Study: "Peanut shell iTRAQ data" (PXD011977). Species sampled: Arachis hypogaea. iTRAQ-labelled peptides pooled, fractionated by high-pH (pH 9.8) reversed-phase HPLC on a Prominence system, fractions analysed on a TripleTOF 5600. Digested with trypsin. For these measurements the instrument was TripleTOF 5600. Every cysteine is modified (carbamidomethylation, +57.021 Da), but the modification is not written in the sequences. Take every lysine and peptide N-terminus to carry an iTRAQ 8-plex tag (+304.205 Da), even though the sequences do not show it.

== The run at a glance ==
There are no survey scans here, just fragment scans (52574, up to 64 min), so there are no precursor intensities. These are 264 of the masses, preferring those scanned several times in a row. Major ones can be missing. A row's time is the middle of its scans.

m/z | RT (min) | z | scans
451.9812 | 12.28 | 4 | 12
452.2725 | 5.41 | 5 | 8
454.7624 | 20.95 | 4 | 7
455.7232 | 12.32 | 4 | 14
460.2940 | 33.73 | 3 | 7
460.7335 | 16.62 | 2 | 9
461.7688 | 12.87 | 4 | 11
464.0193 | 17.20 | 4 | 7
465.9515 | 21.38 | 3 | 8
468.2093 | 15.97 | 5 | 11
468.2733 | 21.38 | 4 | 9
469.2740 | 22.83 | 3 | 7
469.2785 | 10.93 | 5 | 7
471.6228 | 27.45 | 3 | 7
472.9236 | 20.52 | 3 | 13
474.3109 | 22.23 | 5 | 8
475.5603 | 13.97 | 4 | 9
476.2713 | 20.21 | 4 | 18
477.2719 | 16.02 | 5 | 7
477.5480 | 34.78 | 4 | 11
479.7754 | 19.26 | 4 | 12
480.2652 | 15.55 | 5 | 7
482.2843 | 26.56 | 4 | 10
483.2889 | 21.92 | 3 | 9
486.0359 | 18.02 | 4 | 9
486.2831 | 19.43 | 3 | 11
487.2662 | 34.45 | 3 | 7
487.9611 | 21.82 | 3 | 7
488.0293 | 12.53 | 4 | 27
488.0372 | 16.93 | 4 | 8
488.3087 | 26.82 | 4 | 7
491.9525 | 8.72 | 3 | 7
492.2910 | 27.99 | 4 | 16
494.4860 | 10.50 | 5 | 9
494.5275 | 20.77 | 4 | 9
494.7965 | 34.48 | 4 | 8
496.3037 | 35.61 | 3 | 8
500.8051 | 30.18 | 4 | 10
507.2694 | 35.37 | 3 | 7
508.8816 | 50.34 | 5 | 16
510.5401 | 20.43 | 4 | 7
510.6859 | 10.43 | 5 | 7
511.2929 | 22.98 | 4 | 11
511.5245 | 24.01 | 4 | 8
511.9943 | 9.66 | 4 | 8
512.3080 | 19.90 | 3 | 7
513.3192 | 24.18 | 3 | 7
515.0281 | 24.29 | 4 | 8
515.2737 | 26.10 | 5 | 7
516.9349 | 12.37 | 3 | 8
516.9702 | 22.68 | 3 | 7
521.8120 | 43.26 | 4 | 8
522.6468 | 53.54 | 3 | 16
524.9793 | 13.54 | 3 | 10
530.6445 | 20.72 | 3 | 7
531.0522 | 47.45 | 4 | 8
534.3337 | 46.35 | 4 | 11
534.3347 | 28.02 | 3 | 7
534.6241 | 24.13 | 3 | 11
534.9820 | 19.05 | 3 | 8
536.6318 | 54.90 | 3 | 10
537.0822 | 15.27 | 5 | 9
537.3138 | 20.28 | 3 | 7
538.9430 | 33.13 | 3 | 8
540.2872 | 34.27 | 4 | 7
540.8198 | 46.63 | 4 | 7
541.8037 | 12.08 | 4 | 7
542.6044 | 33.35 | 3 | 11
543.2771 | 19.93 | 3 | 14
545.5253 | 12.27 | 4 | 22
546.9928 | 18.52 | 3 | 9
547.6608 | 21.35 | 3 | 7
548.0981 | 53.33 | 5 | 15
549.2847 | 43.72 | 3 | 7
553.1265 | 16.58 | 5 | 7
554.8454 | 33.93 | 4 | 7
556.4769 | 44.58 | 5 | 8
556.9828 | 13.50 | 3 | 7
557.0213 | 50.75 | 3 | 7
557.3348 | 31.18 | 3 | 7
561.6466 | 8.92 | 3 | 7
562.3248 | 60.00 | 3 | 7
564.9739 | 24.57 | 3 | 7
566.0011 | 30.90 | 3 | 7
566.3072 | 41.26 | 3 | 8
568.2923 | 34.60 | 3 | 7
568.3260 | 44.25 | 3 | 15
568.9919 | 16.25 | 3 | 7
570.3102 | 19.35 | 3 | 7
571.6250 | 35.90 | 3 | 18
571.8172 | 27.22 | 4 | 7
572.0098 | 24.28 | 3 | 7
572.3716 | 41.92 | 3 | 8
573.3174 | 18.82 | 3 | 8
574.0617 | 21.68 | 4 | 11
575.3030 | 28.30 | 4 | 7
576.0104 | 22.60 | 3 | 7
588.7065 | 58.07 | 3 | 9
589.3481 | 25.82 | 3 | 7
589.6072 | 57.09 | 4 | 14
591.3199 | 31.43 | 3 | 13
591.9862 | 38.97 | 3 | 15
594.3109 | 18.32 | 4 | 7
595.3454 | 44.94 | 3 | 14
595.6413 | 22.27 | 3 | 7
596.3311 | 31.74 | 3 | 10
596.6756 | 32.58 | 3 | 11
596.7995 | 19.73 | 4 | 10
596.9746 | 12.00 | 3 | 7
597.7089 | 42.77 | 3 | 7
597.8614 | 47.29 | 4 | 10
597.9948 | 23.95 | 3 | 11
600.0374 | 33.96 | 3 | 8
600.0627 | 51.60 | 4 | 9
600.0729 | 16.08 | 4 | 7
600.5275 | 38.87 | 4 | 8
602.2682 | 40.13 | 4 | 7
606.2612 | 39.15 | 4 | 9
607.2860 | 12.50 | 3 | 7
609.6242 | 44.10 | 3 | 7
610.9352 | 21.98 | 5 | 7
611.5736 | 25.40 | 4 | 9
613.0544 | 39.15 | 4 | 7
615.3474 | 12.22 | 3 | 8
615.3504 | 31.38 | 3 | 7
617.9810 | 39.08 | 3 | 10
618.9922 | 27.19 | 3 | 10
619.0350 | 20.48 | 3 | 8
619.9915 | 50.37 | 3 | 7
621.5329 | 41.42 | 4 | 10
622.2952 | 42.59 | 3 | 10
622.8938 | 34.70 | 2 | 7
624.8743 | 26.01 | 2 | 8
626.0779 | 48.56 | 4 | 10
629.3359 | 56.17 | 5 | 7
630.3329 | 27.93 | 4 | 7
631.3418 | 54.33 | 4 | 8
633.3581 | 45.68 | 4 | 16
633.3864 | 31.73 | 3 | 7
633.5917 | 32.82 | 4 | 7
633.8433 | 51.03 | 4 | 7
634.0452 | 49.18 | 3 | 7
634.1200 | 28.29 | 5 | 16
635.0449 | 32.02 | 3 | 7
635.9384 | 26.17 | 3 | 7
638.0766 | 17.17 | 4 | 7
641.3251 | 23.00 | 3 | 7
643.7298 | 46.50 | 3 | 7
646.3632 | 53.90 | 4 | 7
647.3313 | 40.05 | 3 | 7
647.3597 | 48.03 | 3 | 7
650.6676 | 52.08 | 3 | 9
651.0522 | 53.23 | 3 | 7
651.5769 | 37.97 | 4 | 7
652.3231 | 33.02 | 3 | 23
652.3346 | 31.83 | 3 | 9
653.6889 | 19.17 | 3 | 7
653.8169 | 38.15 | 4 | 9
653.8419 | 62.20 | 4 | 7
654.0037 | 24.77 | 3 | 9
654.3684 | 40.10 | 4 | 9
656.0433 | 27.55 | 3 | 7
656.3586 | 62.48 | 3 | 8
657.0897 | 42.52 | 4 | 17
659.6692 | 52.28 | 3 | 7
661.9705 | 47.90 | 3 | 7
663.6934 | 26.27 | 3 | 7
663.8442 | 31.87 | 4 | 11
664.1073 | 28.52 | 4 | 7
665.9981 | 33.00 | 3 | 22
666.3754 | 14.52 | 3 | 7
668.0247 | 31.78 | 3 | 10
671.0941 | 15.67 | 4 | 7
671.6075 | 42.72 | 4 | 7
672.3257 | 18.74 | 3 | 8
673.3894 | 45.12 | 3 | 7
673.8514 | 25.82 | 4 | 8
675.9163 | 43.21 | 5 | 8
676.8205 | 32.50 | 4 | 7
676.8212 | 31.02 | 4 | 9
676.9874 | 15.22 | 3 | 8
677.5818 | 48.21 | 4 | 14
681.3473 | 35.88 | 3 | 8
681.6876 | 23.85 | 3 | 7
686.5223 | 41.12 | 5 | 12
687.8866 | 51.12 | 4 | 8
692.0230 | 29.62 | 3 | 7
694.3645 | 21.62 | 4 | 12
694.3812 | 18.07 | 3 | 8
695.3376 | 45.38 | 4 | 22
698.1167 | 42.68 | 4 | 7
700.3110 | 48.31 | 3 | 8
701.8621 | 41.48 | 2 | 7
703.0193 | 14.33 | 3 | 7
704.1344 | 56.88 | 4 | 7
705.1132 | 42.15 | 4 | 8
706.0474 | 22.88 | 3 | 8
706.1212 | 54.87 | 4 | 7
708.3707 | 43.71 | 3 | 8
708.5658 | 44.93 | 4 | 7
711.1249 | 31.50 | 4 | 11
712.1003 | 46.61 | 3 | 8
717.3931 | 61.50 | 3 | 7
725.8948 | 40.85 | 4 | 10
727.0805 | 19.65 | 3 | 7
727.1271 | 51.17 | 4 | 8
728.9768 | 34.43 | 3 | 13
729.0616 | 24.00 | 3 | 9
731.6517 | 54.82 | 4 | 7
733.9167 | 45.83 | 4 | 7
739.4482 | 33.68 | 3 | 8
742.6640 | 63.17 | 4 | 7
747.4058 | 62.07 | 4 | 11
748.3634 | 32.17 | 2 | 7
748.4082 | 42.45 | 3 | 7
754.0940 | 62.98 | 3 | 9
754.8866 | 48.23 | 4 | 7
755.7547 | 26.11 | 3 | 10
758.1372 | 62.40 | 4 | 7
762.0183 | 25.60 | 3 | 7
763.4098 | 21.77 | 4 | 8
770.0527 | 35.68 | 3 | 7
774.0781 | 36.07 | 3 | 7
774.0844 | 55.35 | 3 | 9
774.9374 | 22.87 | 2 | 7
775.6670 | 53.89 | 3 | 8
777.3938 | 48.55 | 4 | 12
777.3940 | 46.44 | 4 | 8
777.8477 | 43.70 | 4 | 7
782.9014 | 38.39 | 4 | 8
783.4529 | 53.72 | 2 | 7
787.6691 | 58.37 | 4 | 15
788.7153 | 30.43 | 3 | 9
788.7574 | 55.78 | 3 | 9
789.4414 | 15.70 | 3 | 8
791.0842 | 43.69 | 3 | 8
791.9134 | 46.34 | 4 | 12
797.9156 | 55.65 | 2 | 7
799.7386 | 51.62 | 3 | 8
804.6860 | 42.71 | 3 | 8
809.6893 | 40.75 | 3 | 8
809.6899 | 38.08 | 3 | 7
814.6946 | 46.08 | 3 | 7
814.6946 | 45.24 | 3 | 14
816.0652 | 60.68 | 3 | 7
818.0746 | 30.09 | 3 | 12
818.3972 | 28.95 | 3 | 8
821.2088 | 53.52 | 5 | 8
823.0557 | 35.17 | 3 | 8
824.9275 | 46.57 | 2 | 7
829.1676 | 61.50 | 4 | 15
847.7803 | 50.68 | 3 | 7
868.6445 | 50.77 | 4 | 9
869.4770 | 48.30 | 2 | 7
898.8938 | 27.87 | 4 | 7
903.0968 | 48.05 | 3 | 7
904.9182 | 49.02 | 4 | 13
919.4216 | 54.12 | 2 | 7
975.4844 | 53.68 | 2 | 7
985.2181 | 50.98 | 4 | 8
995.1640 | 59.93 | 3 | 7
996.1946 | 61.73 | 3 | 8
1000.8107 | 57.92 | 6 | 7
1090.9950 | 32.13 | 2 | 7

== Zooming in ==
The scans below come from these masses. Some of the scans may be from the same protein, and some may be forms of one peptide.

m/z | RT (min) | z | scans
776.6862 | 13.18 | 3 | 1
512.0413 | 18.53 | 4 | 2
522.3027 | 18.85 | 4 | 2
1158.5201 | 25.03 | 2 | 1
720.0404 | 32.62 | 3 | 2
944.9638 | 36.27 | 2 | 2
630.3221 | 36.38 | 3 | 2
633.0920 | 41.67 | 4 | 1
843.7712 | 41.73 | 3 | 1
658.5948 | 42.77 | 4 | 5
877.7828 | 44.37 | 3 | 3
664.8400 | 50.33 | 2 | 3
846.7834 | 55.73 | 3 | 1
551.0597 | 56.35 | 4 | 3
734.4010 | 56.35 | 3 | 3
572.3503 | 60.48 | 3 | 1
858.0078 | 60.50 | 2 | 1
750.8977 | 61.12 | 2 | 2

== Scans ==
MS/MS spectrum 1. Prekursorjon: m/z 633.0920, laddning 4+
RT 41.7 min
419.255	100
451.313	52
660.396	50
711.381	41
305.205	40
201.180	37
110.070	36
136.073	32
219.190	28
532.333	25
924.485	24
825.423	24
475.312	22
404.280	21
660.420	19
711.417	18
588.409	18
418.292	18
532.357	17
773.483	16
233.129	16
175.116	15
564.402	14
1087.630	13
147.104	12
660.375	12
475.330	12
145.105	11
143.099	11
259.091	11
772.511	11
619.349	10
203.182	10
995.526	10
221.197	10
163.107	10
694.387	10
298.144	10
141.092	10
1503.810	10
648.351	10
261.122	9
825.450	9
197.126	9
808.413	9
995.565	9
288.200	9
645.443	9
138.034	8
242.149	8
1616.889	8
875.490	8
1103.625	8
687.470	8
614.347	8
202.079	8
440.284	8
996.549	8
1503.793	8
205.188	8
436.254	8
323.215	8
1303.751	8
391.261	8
Proposed peptides: {"NIQIFADNSNLAVNPYYIR": "99%"}
Marked peaks: 419.255 b1; 660.396 b3; 711.381 y5; 136.073 immonium Y; 532.333 b2; 924.485 y7; 825.423 y6; 773.483 b4; 175.116 y1; 995.526 y8; 808.413 y6-NH3; 288.200 y2; 391.261 a1

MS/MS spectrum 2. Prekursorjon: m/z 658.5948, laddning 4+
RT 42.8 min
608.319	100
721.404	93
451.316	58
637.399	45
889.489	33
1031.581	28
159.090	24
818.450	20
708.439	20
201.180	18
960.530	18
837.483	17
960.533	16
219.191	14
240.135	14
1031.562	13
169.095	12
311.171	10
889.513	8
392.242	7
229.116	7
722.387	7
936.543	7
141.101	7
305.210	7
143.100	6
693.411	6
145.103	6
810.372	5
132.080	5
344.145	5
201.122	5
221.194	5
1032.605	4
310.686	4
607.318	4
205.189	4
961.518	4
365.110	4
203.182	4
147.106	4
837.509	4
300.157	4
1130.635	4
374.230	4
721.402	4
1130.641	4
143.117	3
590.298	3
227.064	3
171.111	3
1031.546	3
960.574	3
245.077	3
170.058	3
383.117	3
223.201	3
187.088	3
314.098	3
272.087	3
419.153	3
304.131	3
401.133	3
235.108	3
Proposed peptides: {"STDLPAAAVEDSSFVEAWK": "99%"}
Marked peaks: 608.319 b3; 721.404 b4; 451.316 y1; 637.399 y2; 889.489 b6; 159.090 immonium W; 818.450 b5; 708.439 y3; 960.530 b7; 837.483 y4; 240.135 int PAA; 1031.562 b8; 169.095 int PA; 311.171 int PAAA; 392.242 b1; 229.116 int DL; 936.543 y5; 141.101 int PA-CO; 305.210 intact tag; 693.411 a4; 344.145 int VED; 201.122 int DL-CO; 310.686 y2-NH3++; 300.157 int AVE; 1130.635 b9; 143.117 int AV-CO; 590.298 b3-H2O; 227.064 int ED-H2O; 171.111 int AV; 245.077 int ED; 235.108 int SF

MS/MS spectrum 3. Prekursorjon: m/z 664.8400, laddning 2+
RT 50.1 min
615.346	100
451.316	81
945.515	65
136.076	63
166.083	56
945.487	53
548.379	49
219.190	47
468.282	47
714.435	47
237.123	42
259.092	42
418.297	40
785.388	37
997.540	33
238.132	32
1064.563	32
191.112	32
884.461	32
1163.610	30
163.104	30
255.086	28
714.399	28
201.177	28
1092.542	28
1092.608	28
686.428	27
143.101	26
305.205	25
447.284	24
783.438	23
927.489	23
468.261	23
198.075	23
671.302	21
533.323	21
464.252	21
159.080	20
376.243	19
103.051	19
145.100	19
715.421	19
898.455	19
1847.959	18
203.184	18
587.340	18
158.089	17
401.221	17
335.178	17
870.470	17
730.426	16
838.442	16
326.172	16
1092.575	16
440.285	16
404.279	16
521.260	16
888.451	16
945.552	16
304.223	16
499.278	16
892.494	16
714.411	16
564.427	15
Proposed peptides: {"YFVSSGFAF": "99%"}
Marked peaks: 615.346 b2; 136.076 immonium Y; 945.487 b6; 468.282 b1; 237.123 y2; 1163.610 b8; 686.428 a3; 783.438 b4-H2O; 927.489 b6-H2O; 587.340 a2; 870.470 b5-H2O; 1092.575 b7; 440.285 a1; 714.411 b3

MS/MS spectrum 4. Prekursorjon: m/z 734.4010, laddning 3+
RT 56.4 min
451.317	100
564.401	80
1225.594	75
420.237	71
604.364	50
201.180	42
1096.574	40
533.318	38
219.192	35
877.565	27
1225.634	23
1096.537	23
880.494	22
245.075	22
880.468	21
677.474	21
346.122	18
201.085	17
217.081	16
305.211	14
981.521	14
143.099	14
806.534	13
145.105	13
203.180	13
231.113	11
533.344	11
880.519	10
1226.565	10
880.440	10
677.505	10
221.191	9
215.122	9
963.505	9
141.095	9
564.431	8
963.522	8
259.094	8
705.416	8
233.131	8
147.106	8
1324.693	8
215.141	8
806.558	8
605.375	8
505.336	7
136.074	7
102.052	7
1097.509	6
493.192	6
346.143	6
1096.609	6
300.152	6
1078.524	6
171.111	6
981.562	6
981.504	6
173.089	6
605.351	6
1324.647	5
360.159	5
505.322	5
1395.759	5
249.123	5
Proposed peptides: {"DLAEFTDEVAEIIK": "99%"}
Marked peaks: 451.317 y1; 564.401 y2; 1225.594 b8; 420.237 b1; 604.364 b3; 533.318 b2; 877.565 y5; 1096.537 b7; 245.075 int DE; 880.468 b5; 677.474 y3; 346.122 int TDE; 201.085 int AE; 217.081 int TD; 305.211 intact tag; 981.521 b6; 806.534 y4; 231.113 int FT-H2O; 963.505 b6-H2O; 493.192 int EFTD; 300.152 int EVA; 1078.524 b7-H2O; 171.111 int VA; 1324.647 b9; 505.322 a2; 249.123 int FT

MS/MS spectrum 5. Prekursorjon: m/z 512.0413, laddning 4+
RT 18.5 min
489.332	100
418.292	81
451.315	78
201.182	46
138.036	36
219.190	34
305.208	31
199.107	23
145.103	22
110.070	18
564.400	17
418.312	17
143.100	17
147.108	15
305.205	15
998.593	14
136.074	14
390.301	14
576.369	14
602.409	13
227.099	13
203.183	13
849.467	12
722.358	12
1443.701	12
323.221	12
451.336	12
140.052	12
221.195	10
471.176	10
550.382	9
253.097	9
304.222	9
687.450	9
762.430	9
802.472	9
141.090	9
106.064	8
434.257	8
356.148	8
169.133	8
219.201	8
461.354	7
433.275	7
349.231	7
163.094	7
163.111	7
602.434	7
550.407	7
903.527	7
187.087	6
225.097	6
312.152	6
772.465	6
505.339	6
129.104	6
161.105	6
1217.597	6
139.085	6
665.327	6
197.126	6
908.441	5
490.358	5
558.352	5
Proposed peptides: {"LSAADSVVPVN(+0.98)HVK": "98%"}
Marked peaks: 418.292 b1; 451.315 y1; 110.070 immonium H; 998.593 y6; 390.301 a1; 576.369 b3; 849.467 b6; 550.382 y2; 687.450 y3; 762.430 b5; 802.472 y4; 558.352 b3-H2O

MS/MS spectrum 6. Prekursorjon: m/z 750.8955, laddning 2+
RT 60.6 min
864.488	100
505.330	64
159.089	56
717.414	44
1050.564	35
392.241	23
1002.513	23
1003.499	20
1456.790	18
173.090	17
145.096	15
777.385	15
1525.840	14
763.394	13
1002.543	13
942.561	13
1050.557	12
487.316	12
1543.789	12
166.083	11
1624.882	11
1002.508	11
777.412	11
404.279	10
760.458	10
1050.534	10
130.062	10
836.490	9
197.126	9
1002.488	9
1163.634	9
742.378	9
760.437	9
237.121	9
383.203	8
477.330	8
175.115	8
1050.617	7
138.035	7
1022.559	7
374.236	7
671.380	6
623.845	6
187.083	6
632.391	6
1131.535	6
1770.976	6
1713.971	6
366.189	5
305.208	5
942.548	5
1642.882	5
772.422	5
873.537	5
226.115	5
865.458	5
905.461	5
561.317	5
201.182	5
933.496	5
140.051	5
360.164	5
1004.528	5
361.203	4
Proposed peptides: {"SIPDFWLTAF": "99%"}
Marked peaks: 864.488 b5; 505.330 b2; 159.089 immonium W; 717.414 b4; 392.241 b1; 173.090 int TA; 145.096 int TA-CO; 1050.557 b6; 487.316 b2-H2O; 166.083 y1; 1163.634 b7; 742.378 p-NH3++; 237.121 y2; 477.330 a2; 1022.559 a6

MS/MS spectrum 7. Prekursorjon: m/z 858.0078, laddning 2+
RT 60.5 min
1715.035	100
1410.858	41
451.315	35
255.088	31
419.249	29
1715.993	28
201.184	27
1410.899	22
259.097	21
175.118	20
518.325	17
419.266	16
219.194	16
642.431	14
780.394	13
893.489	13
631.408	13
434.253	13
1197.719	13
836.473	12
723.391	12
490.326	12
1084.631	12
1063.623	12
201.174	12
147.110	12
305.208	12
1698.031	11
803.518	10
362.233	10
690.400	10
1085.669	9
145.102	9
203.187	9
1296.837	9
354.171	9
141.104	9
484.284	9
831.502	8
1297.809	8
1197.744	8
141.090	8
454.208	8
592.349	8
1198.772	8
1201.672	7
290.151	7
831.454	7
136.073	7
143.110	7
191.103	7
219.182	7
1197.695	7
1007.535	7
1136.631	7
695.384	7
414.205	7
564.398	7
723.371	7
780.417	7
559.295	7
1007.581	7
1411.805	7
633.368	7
Proposed peptides: {"NVLAELEQILIR": "99%"}
Marked peaks: 1715.035 p; 419.249 b1; 175.118 y1; 518.325 b2; 642.431 y5; 631.408 b3; 1197.719 y10; 490.326 a2; 1084.631 y9; 1201.672 b8

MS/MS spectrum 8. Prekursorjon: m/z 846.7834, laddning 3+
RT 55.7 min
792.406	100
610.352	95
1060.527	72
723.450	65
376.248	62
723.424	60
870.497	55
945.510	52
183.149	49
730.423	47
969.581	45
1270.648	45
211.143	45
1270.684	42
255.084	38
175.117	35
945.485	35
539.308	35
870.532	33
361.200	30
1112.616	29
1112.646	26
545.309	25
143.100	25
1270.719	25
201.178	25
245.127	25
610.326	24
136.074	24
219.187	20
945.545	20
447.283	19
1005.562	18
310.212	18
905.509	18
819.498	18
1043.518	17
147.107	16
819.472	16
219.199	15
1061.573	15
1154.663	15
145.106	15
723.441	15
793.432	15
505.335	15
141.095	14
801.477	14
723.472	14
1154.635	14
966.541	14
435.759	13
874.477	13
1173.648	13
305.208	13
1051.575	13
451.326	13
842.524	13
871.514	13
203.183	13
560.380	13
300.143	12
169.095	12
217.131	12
Proposed peptides: {"AYAIFVANLPLN(+0.98)ATVEQLER as its M+1 isotope": "80%", "AYAIFVAN(+0.98)LPLN(+0.98)ATVEQLER": "10%", "anything else": "10%"}
Marked peaks for the leading candidate: 610.352 b3; 1060.527 y9; 376.248 b1; 870.497 b5; 945.510 y8; 969.581 b6; 1270.648 y11; 175.117 y1; 539.308 b2; 545.309 y4; 136.074 immonium Y; 1043.518 y9-NH3; 1154.663 b8; 723.441 b4; 874.477 y7

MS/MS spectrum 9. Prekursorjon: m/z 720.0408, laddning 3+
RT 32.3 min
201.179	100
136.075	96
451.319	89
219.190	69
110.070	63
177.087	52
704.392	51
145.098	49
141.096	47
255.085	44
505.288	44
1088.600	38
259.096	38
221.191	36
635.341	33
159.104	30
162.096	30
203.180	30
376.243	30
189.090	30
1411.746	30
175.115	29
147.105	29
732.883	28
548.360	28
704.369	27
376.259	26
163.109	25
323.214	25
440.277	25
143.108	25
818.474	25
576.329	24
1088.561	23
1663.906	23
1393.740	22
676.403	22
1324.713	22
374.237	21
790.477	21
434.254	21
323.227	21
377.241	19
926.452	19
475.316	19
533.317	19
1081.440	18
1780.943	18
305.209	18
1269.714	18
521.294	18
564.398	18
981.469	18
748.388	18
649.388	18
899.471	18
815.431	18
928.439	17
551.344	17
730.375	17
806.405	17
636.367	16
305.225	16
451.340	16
Proposed peptides: {"AEAQIGVDVHSALN(+0.98)SALTG": "85%", "AEAQIGVDVHSALNSALTG as its M+1 isotope": "5%"}
Marked peaks for the leading candidate: 110.070 immonium H; 177.087 y2; 704.392 b4; 505.288 b2; 1088.600 b8; 376.243 b1; 1411.746 b11; 732.883 b12-H2O++; 576.329 b3; 1393.740 b11-H2O; 1324.713 b10; 899.471 b15++; 730.375 y8-NH3

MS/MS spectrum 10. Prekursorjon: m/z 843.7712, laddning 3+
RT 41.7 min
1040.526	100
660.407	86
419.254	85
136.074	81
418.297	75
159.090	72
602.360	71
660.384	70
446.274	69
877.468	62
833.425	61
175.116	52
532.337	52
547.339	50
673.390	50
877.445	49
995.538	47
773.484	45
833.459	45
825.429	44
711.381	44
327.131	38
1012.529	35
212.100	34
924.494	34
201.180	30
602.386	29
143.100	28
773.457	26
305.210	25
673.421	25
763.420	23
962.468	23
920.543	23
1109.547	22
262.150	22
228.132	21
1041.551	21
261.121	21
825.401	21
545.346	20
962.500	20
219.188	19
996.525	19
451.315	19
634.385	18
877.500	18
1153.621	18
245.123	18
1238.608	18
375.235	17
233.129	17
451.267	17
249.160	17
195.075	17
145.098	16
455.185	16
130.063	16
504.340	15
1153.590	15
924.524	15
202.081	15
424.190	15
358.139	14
Same neutral mass as scan 1, in a different charge state and at about the same time. Shared peaks include scan 1's b2, b3, b4, y1, y5, y6, y7 and y8.
Proposed peptides: {"NIQIFADNSNLAVNPYYIR": "99%"}
Marked peaks: 660.407 b3; 419.254 b1; 136.074 immonium Y; 175.116 y1; 532.337 b2; 995.538 y8; 773.484 b4; 825.429 y6; 711.381 y5; 924.494 y7; 305.210 intact tag; 920.543 b5; 451.267 y3; 504.340 a2; 424.190 int PYY
Another precursor seems to contribute: IESEGGYIETWNPNNQEFECAGVALSR [z=4] - 262.150 y2; 375.235 y3; 446.274 y4; 547.339 b2; 602.360 y6; 833.425 y8; 962.468 y9; 1040.526 b7; 1109.547 y10

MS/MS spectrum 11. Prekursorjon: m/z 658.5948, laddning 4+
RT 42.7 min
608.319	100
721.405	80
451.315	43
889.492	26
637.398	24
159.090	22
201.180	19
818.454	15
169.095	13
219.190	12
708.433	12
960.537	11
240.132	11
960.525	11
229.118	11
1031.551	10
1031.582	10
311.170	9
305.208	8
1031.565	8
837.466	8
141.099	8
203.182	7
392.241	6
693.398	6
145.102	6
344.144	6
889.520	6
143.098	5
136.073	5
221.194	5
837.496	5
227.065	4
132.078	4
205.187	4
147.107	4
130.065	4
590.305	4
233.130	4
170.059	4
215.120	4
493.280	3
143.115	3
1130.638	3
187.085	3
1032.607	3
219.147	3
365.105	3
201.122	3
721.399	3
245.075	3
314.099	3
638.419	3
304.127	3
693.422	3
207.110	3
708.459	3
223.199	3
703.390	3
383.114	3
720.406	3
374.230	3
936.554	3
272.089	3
Same precursor as scan 2 and at about the same time. Recurring here: that scan's b7, b8, b9, y1, y2, y3, y4 and y5.
Proposed peptides: {"STDLPAAAVEDSSFVEAWK": "99%"}
Marked peaks: 608.319 b3; 721.405 b4; 451.315 y1; 889.492 b6; 637.398 y2; 159.090 immonium W; 818.454 b5; 708.433 y3; 240.132 int PAA; 960.525 b7; 229.118 int DL; 311.170 int PAAA; 1031.565 b8; 837.466 y4; 392.241 b1; 344.144 int VED; 227.065 int ED-H2O; 590.305 b3-H2O; 1130.638 b9; 201.122 int DL-CO; 245.075 int ED; 703.390 b4-H2O; 936.554 y5

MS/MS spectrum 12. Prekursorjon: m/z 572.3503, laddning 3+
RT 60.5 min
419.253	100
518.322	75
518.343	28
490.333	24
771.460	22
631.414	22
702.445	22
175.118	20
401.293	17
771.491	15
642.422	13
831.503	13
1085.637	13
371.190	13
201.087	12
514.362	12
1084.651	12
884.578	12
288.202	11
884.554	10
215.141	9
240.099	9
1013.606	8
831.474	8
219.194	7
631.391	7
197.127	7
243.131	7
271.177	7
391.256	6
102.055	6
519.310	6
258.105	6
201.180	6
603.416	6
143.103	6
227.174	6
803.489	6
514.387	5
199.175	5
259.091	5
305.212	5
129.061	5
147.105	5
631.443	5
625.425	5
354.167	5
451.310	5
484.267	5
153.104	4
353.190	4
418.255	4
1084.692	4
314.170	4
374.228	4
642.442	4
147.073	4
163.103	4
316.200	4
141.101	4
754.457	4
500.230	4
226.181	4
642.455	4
The same neutral mass as scan 7, in a different charge state and at about the same time. Recurring here: scan 7's b1, b2, b3, y1, y5 and y9.
Proposed peptides: {"NVLAELEQILIR": "99%"}
Marked peaks: 419.253 b1; 518.322 b2; 490.333 a2; 771.460 y6; 631.414 b3; 702.445 b4; 175.118 y1; 401.293 y3; 642.422 y5; 371.190 int LEQ; 201.087 int AE; 514.362 y4; 1084.651 y9; 288.202 y2; 884.554 y7; 1013.606 y8; 831.474 b5; 243.131 int EL; 271.177 y2-NH3; 391.256 a1; 102.055 immonium E; 603.416 a3; 227.174 int IL; 803.489 a5; 305.212 intact tag; 314.170 int LAE; 754.457 y6-NH3; 500.230 int ELEQ

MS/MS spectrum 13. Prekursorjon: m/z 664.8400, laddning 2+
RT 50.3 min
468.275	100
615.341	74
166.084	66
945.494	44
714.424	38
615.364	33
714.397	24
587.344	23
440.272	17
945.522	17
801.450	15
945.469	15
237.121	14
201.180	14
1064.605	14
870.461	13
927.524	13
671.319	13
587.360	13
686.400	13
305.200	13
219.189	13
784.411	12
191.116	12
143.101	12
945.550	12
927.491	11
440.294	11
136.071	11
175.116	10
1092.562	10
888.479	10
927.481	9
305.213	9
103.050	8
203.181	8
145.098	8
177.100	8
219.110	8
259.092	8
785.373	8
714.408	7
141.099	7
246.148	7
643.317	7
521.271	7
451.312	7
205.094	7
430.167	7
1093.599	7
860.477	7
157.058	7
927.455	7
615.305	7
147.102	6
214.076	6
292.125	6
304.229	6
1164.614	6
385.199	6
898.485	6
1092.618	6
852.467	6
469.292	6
Same precursor as scan 3 and at about the same time. The peaks in common include scan 3's b1, b2, b3, b6, b7 and y2.
Proposed peptides: {"YFVSSGFAF": "99%"}
Marked peaks: 468.275 b1; 615.341 b2; 166.084 y1; 945.494 b6; 587.344 a2; 801.450 b4; 237.121 y2; 870.461 b5-H2O; 927.491 b6-H2O; 1092.562 b7; 888.479 b5; 305.213 intact tag; 177.100 int GF-CO; 219.110 y2-H2O; 714.408 b3; 205.094 int GF; 860.477 a5; 292.125 int SGF

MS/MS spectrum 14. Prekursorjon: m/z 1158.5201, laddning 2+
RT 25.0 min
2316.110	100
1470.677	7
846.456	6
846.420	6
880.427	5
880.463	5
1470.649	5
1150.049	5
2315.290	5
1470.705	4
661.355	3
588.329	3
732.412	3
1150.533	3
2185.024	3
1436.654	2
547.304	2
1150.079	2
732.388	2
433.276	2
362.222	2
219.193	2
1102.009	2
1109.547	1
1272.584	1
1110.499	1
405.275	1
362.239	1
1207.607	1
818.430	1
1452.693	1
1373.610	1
Proposed peptides: {"GANNANPTYGGDYEWNRL": "99%"}
Marked peaks: 2316.110 p; 1470.677 y12; 846.456 b6; 880.427 y6; 1150.049 p-NH3++; 661.355 b4; 588.329 y4; 2185.024 b17; 1436.654 b12; 547.304 b3; 732.388 b5; 433.276 b2; 1272.584 y10; 405.275 a2; 362.239 b1; 1207.607 b9; 1373.610 y11

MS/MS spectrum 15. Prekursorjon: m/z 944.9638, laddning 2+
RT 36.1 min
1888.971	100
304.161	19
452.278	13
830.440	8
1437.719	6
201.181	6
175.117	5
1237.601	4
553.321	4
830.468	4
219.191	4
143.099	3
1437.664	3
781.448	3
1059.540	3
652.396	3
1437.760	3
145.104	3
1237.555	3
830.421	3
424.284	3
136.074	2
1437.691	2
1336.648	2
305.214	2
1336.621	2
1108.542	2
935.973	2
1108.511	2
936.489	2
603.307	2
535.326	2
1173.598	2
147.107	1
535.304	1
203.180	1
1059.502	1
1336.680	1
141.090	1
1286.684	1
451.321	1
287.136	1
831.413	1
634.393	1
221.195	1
Proposed peptides: {"FTVEYDNLLADER": "99%"}
Marked peaks: 304.161 y2; 452.278 b1; 830.440 y7; 175.117 y1; 553.321 b2; 781.448 b4; 1059.540 b6; 652.396 b3; 1237.555 y10; 424.284 a1; 136.074 immonium Y; 1437.691 y12; 1336.648 y11; 305.214 intact tag; 1108.542 y9; 935.973 p-H2O++; 936.489 p-NH3++; 603.307 y5; 535.326 b2-H2O; 287.136 y2-NH3; 634.393 b3-H2O

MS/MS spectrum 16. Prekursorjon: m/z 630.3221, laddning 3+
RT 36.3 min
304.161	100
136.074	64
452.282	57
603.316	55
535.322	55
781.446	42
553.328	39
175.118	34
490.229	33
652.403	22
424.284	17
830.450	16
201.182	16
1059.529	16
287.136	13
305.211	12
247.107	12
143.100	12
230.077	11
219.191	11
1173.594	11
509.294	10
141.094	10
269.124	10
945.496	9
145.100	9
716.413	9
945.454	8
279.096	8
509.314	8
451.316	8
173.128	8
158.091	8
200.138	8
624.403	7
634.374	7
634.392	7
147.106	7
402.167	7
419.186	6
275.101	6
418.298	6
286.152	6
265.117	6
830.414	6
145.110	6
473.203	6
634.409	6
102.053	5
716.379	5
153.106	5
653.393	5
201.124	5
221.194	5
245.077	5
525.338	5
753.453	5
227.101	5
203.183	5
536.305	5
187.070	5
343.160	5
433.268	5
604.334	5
Same neutral mass as scan 15, in a different charge state and at about the same time. Recurring here: scan 15's b2, b3, b4, b6, y1, y2, y5 and y7.
Proposed peptides: {"FTVEYDNLLADER": "99%"}
Marked peaks: 304.161 y2; 136.074 immonium Y; 452.282 b1; 603.316 y5; 535.322 b2-H2O; 781.446 b4; 553.328 b2; 175.118 y1; 490.229 y4; 652.403 b3; 424.284 a1; 830.450 y7; 1059.529 b6; 287.136 y2-NH3; 305.211 intact tag; 230.077 int DN; 1173.594 b7; 945.454 y8; 279.096 int YD; 173.128 int TV-CO; 158.091 y1-NH3; 624.403 a3; 634.392 b3-H2O; 402.167 y3-NH3; 419.186 y3; 286.152 y2-H2O; 473.203 y4-NH3; 201.124 int TV; 245.077 int DE; 525.338 a2; 187.070 int AD; 343.160 int DNL

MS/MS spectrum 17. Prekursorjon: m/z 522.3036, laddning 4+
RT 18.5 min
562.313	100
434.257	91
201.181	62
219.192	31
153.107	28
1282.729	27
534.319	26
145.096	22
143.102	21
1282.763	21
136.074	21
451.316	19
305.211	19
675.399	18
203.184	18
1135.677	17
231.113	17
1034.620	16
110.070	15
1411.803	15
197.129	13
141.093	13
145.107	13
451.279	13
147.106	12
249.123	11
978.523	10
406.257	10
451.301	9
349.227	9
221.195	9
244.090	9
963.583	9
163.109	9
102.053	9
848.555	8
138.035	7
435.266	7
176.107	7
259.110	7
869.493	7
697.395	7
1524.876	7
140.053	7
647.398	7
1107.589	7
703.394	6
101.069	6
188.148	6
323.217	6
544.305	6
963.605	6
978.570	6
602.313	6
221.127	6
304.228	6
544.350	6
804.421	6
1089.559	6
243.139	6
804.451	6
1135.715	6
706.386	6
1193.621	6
Proposed peptides: {"EQIEFTADQLRK": "99%"}
Marked peaks: 562.313 b2; 434.257 b1; 1282.729 y8; 534.319 a2; 451.316 y1; 305.211 intact tag; 675.399 b3; 1135.677 y7; 231.113 int FT-H2O; 1034.620 y6; 1411.803 y9; 249.123 int FT; 406.257 a1; 963.583 y5; 102.053 immonium E; 848.555 y4; 697.395 y9-H2O++; 1524.876 y10; 647.398 a3; 544.305 b2-H2O; 221.127 int FT-CO; 804.451 b4; 706.386 y9++

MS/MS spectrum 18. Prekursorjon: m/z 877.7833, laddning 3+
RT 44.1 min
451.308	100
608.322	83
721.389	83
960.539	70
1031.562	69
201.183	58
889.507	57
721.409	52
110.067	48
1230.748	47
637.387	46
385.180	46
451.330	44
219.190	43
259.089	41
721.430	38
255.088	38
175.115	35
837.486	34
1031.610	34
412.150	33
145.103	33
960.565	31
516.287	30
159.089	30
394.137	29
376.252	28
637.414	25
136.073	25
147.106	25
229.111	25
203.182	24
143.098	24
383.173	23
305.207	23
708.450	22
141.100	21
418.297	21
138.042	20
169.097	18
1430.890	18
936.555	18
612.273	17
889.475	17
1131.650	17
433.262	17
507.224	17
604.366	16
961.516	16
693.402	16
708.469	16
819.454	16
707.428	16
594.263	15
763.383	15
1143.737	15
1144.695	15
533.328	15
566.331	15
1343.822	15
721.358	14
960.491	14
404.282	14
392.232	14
Same neutral mass as scan 2, at another charge. Recurring here: scan 2's b4, b6, b7, b8, y2, y3, y4 and y5.
Proposed peptides: {"STDLPAAAVEDSSFVEAWK": "90%"}
Marked peaks: 608.322 b3; 960.539 b7; 1031.562 b8; 889.507 b6; 721.409 b4; 451.330 y1; 837.486 y4; 637.414 y2; 708.450 y3; 936.555 y5

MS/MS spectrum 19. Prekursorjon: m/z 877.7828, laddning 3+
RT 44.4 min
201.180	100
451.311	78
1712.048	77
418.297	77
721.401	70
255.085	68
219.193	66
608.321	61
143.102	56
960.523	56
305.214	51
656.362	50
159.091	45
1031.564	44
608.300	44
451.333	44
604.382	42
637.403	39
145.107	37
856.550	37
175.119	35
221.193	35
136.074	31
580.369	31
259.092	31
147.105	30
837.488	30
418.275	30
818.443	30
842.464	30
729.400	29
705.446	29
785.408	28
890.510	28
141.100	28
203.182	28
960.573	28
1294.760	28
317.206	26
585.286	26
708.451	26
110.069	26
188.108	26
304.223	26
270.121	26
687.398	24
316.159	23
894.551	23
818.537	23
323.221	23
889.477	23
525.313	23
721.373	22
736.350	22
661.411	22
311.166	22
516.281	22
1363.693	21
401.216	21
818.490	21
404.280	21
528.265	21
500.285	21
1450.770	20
The same precursor as scan 18 and at about the same time. The peaks in common include scan 18's b3, b4, b7, b8, y2 and y4.
Proposed peptides: {"STDLPAAAVEDSSFVEAWK": "99%"}
Marked peaks: 451.311 y1; 721.401 b4; 608.321 b3; 960.523 b7; 305.214 intact tag; 159.091 immonium W; 1031.564 b8; 637.403 y2; 837.488 y4; 818.443 b5; 889.477 b6

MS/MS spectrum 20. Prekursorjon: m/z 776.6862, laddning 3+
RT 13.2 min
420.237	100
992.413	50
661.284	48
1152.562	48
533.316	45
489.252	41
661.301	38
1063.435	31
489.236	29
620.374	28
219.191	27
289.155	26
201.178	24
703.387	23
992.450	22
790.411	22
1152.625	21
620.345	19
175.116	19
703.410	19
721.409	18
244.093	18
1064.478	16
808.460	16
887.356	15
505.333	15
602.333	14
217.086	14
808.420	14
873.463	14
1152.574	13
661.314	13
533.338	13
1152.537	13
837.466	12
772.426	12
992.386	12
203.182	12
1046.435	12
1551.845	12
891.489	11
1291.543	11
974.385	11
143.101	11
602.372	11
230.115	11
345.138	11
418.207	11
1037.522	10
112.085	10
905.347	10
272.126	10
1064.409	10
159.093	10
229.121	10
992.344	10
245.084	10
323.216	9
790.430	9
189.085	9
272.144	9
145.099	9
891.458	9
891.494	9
Proposed peptides: {"DISTSTQDLASEDGDAENR": "99%"}
Marked peaks: 420.237 b1; 661.284 y6; 533.316 b2; 1063.435 y10; 489.236 y4; 289.155 y2; 703.387 b4-H2O; 620.345 b3; 175.116 y1; 721.409 b4; 887.356 y8-H2O; 505.333 a2; 602.333 b3-H2O; 808.420 b5; 1152.574 b8; 992.386 y9; 1291.543 y12; 974.385 y9-H2O; 345.138 int TQD; 418.207 y3; 1037.522 b7; 112.085 immonium R-NH3; 905.347 y8; 790.430 b5-H2O; 891.458 b6-H2O

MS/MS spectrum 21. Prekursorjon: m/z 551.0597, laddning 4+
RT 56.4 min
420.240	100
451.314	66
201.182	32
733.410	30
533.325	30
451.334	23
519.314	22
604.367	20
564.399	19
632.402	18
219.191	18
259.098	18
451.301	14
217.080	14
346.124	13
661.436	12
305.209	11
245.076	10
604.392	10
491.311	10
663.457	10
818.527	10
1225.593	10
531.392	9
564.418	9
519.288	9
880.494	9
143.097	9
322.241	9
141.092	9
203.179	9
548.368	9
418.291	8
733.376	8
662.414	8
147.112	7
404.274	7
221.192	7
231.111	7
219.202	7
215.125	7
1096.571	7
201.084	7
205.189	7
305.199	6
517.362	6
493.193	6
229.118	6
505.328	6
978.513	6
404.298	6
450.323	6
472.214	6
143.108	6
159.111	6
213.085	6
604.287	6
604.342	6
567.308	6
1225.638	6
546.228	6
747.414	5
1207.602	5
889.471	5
Same neutral mass as scan 4, in a different charge state and at about the same time. Shared peaks include that scan's b1, b2, b3, b8, y1 and y2.
Proposed peptides: {"DLAEFTDEVAEIIK": "99%"}
Marked peaks: 420.240 b1; 451.314 y1; 733.410 b4; 533.325 b2; 604.367 b3; 564.399 y2; 346.124 int TDE; 1225.593 b8; 493.193 int EFTD; 505.328 a2; 1207.602 b8-H2O

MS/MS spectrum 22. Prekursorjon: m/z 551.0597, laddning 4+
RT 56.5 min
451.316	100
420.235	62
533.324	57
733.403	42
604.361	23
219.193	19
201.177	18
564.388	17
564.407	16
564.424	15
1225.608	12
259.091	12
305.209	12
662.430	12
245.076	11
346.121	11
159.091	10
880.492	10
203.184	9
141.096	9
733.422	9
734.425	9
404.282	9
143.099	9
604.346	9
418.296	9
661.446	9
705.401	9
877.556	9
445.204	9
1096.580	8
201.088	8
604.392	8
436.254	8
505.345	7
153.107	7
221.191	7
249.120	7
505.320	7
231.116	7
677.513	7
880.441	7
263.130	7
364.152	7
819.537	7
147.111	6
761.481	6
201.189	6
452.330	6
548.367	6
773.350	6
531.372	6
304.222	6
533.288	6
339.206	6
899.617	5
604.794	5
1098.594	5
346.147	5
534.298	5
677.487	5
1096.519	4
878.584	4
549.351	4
Same precursor as scan 21 and at about the same time. The peaks in common include that scan's b1, b2, b3, b4, b8, y1 and y2.
Proposed peptides: {"DLAEFTDEVAEIIK": "99%"}
Marked peaks: 451.316 y1; 420.235 b1; 533.324 b2; 733.403 b4; 604.361 b3; 564.407 y2; 1225.608 b8; 245.076 int DE; 877.556 y5; 201.088 int AE; 505.320 a2; 364.152 int FTD; 677.487 y3

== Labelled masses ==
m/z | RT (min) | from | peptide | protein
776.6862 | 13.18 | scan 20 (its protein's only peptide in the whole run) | DISTSTQDLASEDGDAENR | Uncharacterized protein (A0A445EEW4) (rests on one peptide)
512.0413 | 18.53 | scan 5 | LSAADSVVPVN(+0.98)HVK | G3BP-like protein (A0A445DNN3)
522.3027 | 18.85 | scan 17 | EQIEFTADQLRK | Agenet domain-containing protein (A0A444XJI9)
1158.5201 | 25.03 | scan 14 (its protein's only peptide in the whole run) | GANNANPTYGGDYEWNRL | Single-stranded DNA-binding protein (A0A445DP24) (rests on one peptide)
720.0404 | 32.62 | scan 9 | AEAQIGVDVHSALN(+0.98)SALTG | ATP synthase subunit delta', mitochondrial (A0A6B9V7J1)
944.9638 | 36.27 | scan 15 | FTVEYDNLLADER | Agenet domain-containing protein (A0A444XJI9)
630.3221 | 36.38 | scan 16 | FTVEYDNLLADER | Agenet domain-containing protein (A0A444XJI9)
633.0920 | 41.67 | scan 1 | NIQIFADNSNLAVNPYYIR | Nicalin (A0A445AAF9)
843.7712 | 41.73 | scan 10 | NIQIFADNSNLAVNPYYIR | Nicalin (A0A445AAF9)
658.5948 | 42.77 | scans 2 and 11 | STDLPAAAVEDSSFVEAWK | ATP synthase subunit delta', mitochondrial (A0A6B9V7J1)
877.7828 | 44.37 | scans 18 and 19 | STDLPAAAVEDSSFVEAWK | ATP synthase subunit delta', mitochondrial (A0A6B9V7J1)
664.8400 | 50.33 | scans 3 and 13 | YFVSSGFAF | ATP synthase subunit delta', mitochondrial (A0A6B9V7J1)
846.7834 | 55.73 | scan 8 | AYAIFVANLPLN(+0.98)ATVEQLER as its M+1 isotope (uncertain) | G3BP-like protein (A0A445DNN3)
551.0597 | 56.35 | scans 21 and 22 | DLAEFTDEVAEIIK | NAP1-related protein (A0A444ZQ09)
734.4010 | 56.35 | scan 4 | DLAEFTDEVAEIIK | NAP1-related protein (A0A444ZQ09)
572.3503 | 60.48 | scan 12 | NVLAELEQILIR | Nicalin (A0A445AAF9)
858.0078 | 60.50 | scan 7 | NVLAELEQILIR | Nicalin (A0A445AAF9)
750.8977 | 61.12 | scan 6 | SIPDFWLTAF | NAP1-related protein (A0A444ZQ09)

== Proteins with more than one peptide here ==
- Scans 1, 7, 10 and 12: 2 peptides of Nicalin (Ahy_B03g068667, A0A445AAF9). These scans cover residues 135-146 and 434-452 of its 587 residues.
- Scans 2, 3, 9, 11, 13, 18 and 19: 3 peptides of ATP synthase subunit delta', mitochondrial (DS421_19g648370, A0A6B9V7J1). These scans cover residues 22-40, 128-136 and 182-200 of its 200 residues.
- Scans 4, 6, 21 and 22: 2 peptides of NAP1-related protein (Ahy_B04g073274, A0A444ZQ09). These scans cover residues 74-83 and 195-208 of its 255 residues.
- Scans 5 and 8: 2 peptides of G3BP-like protein (Ahy_A03g010828, A0A445DNN3). These scans cover residues 208-221 and 306-325 of its 472 residues.
- Scans 15, 16 and 17: 2 peptides of Agenet domain-containing protein (Ahy_B09g096273, A0A444XJI9). These scans cover residues 66-78 and 141-152 of its 381 residues.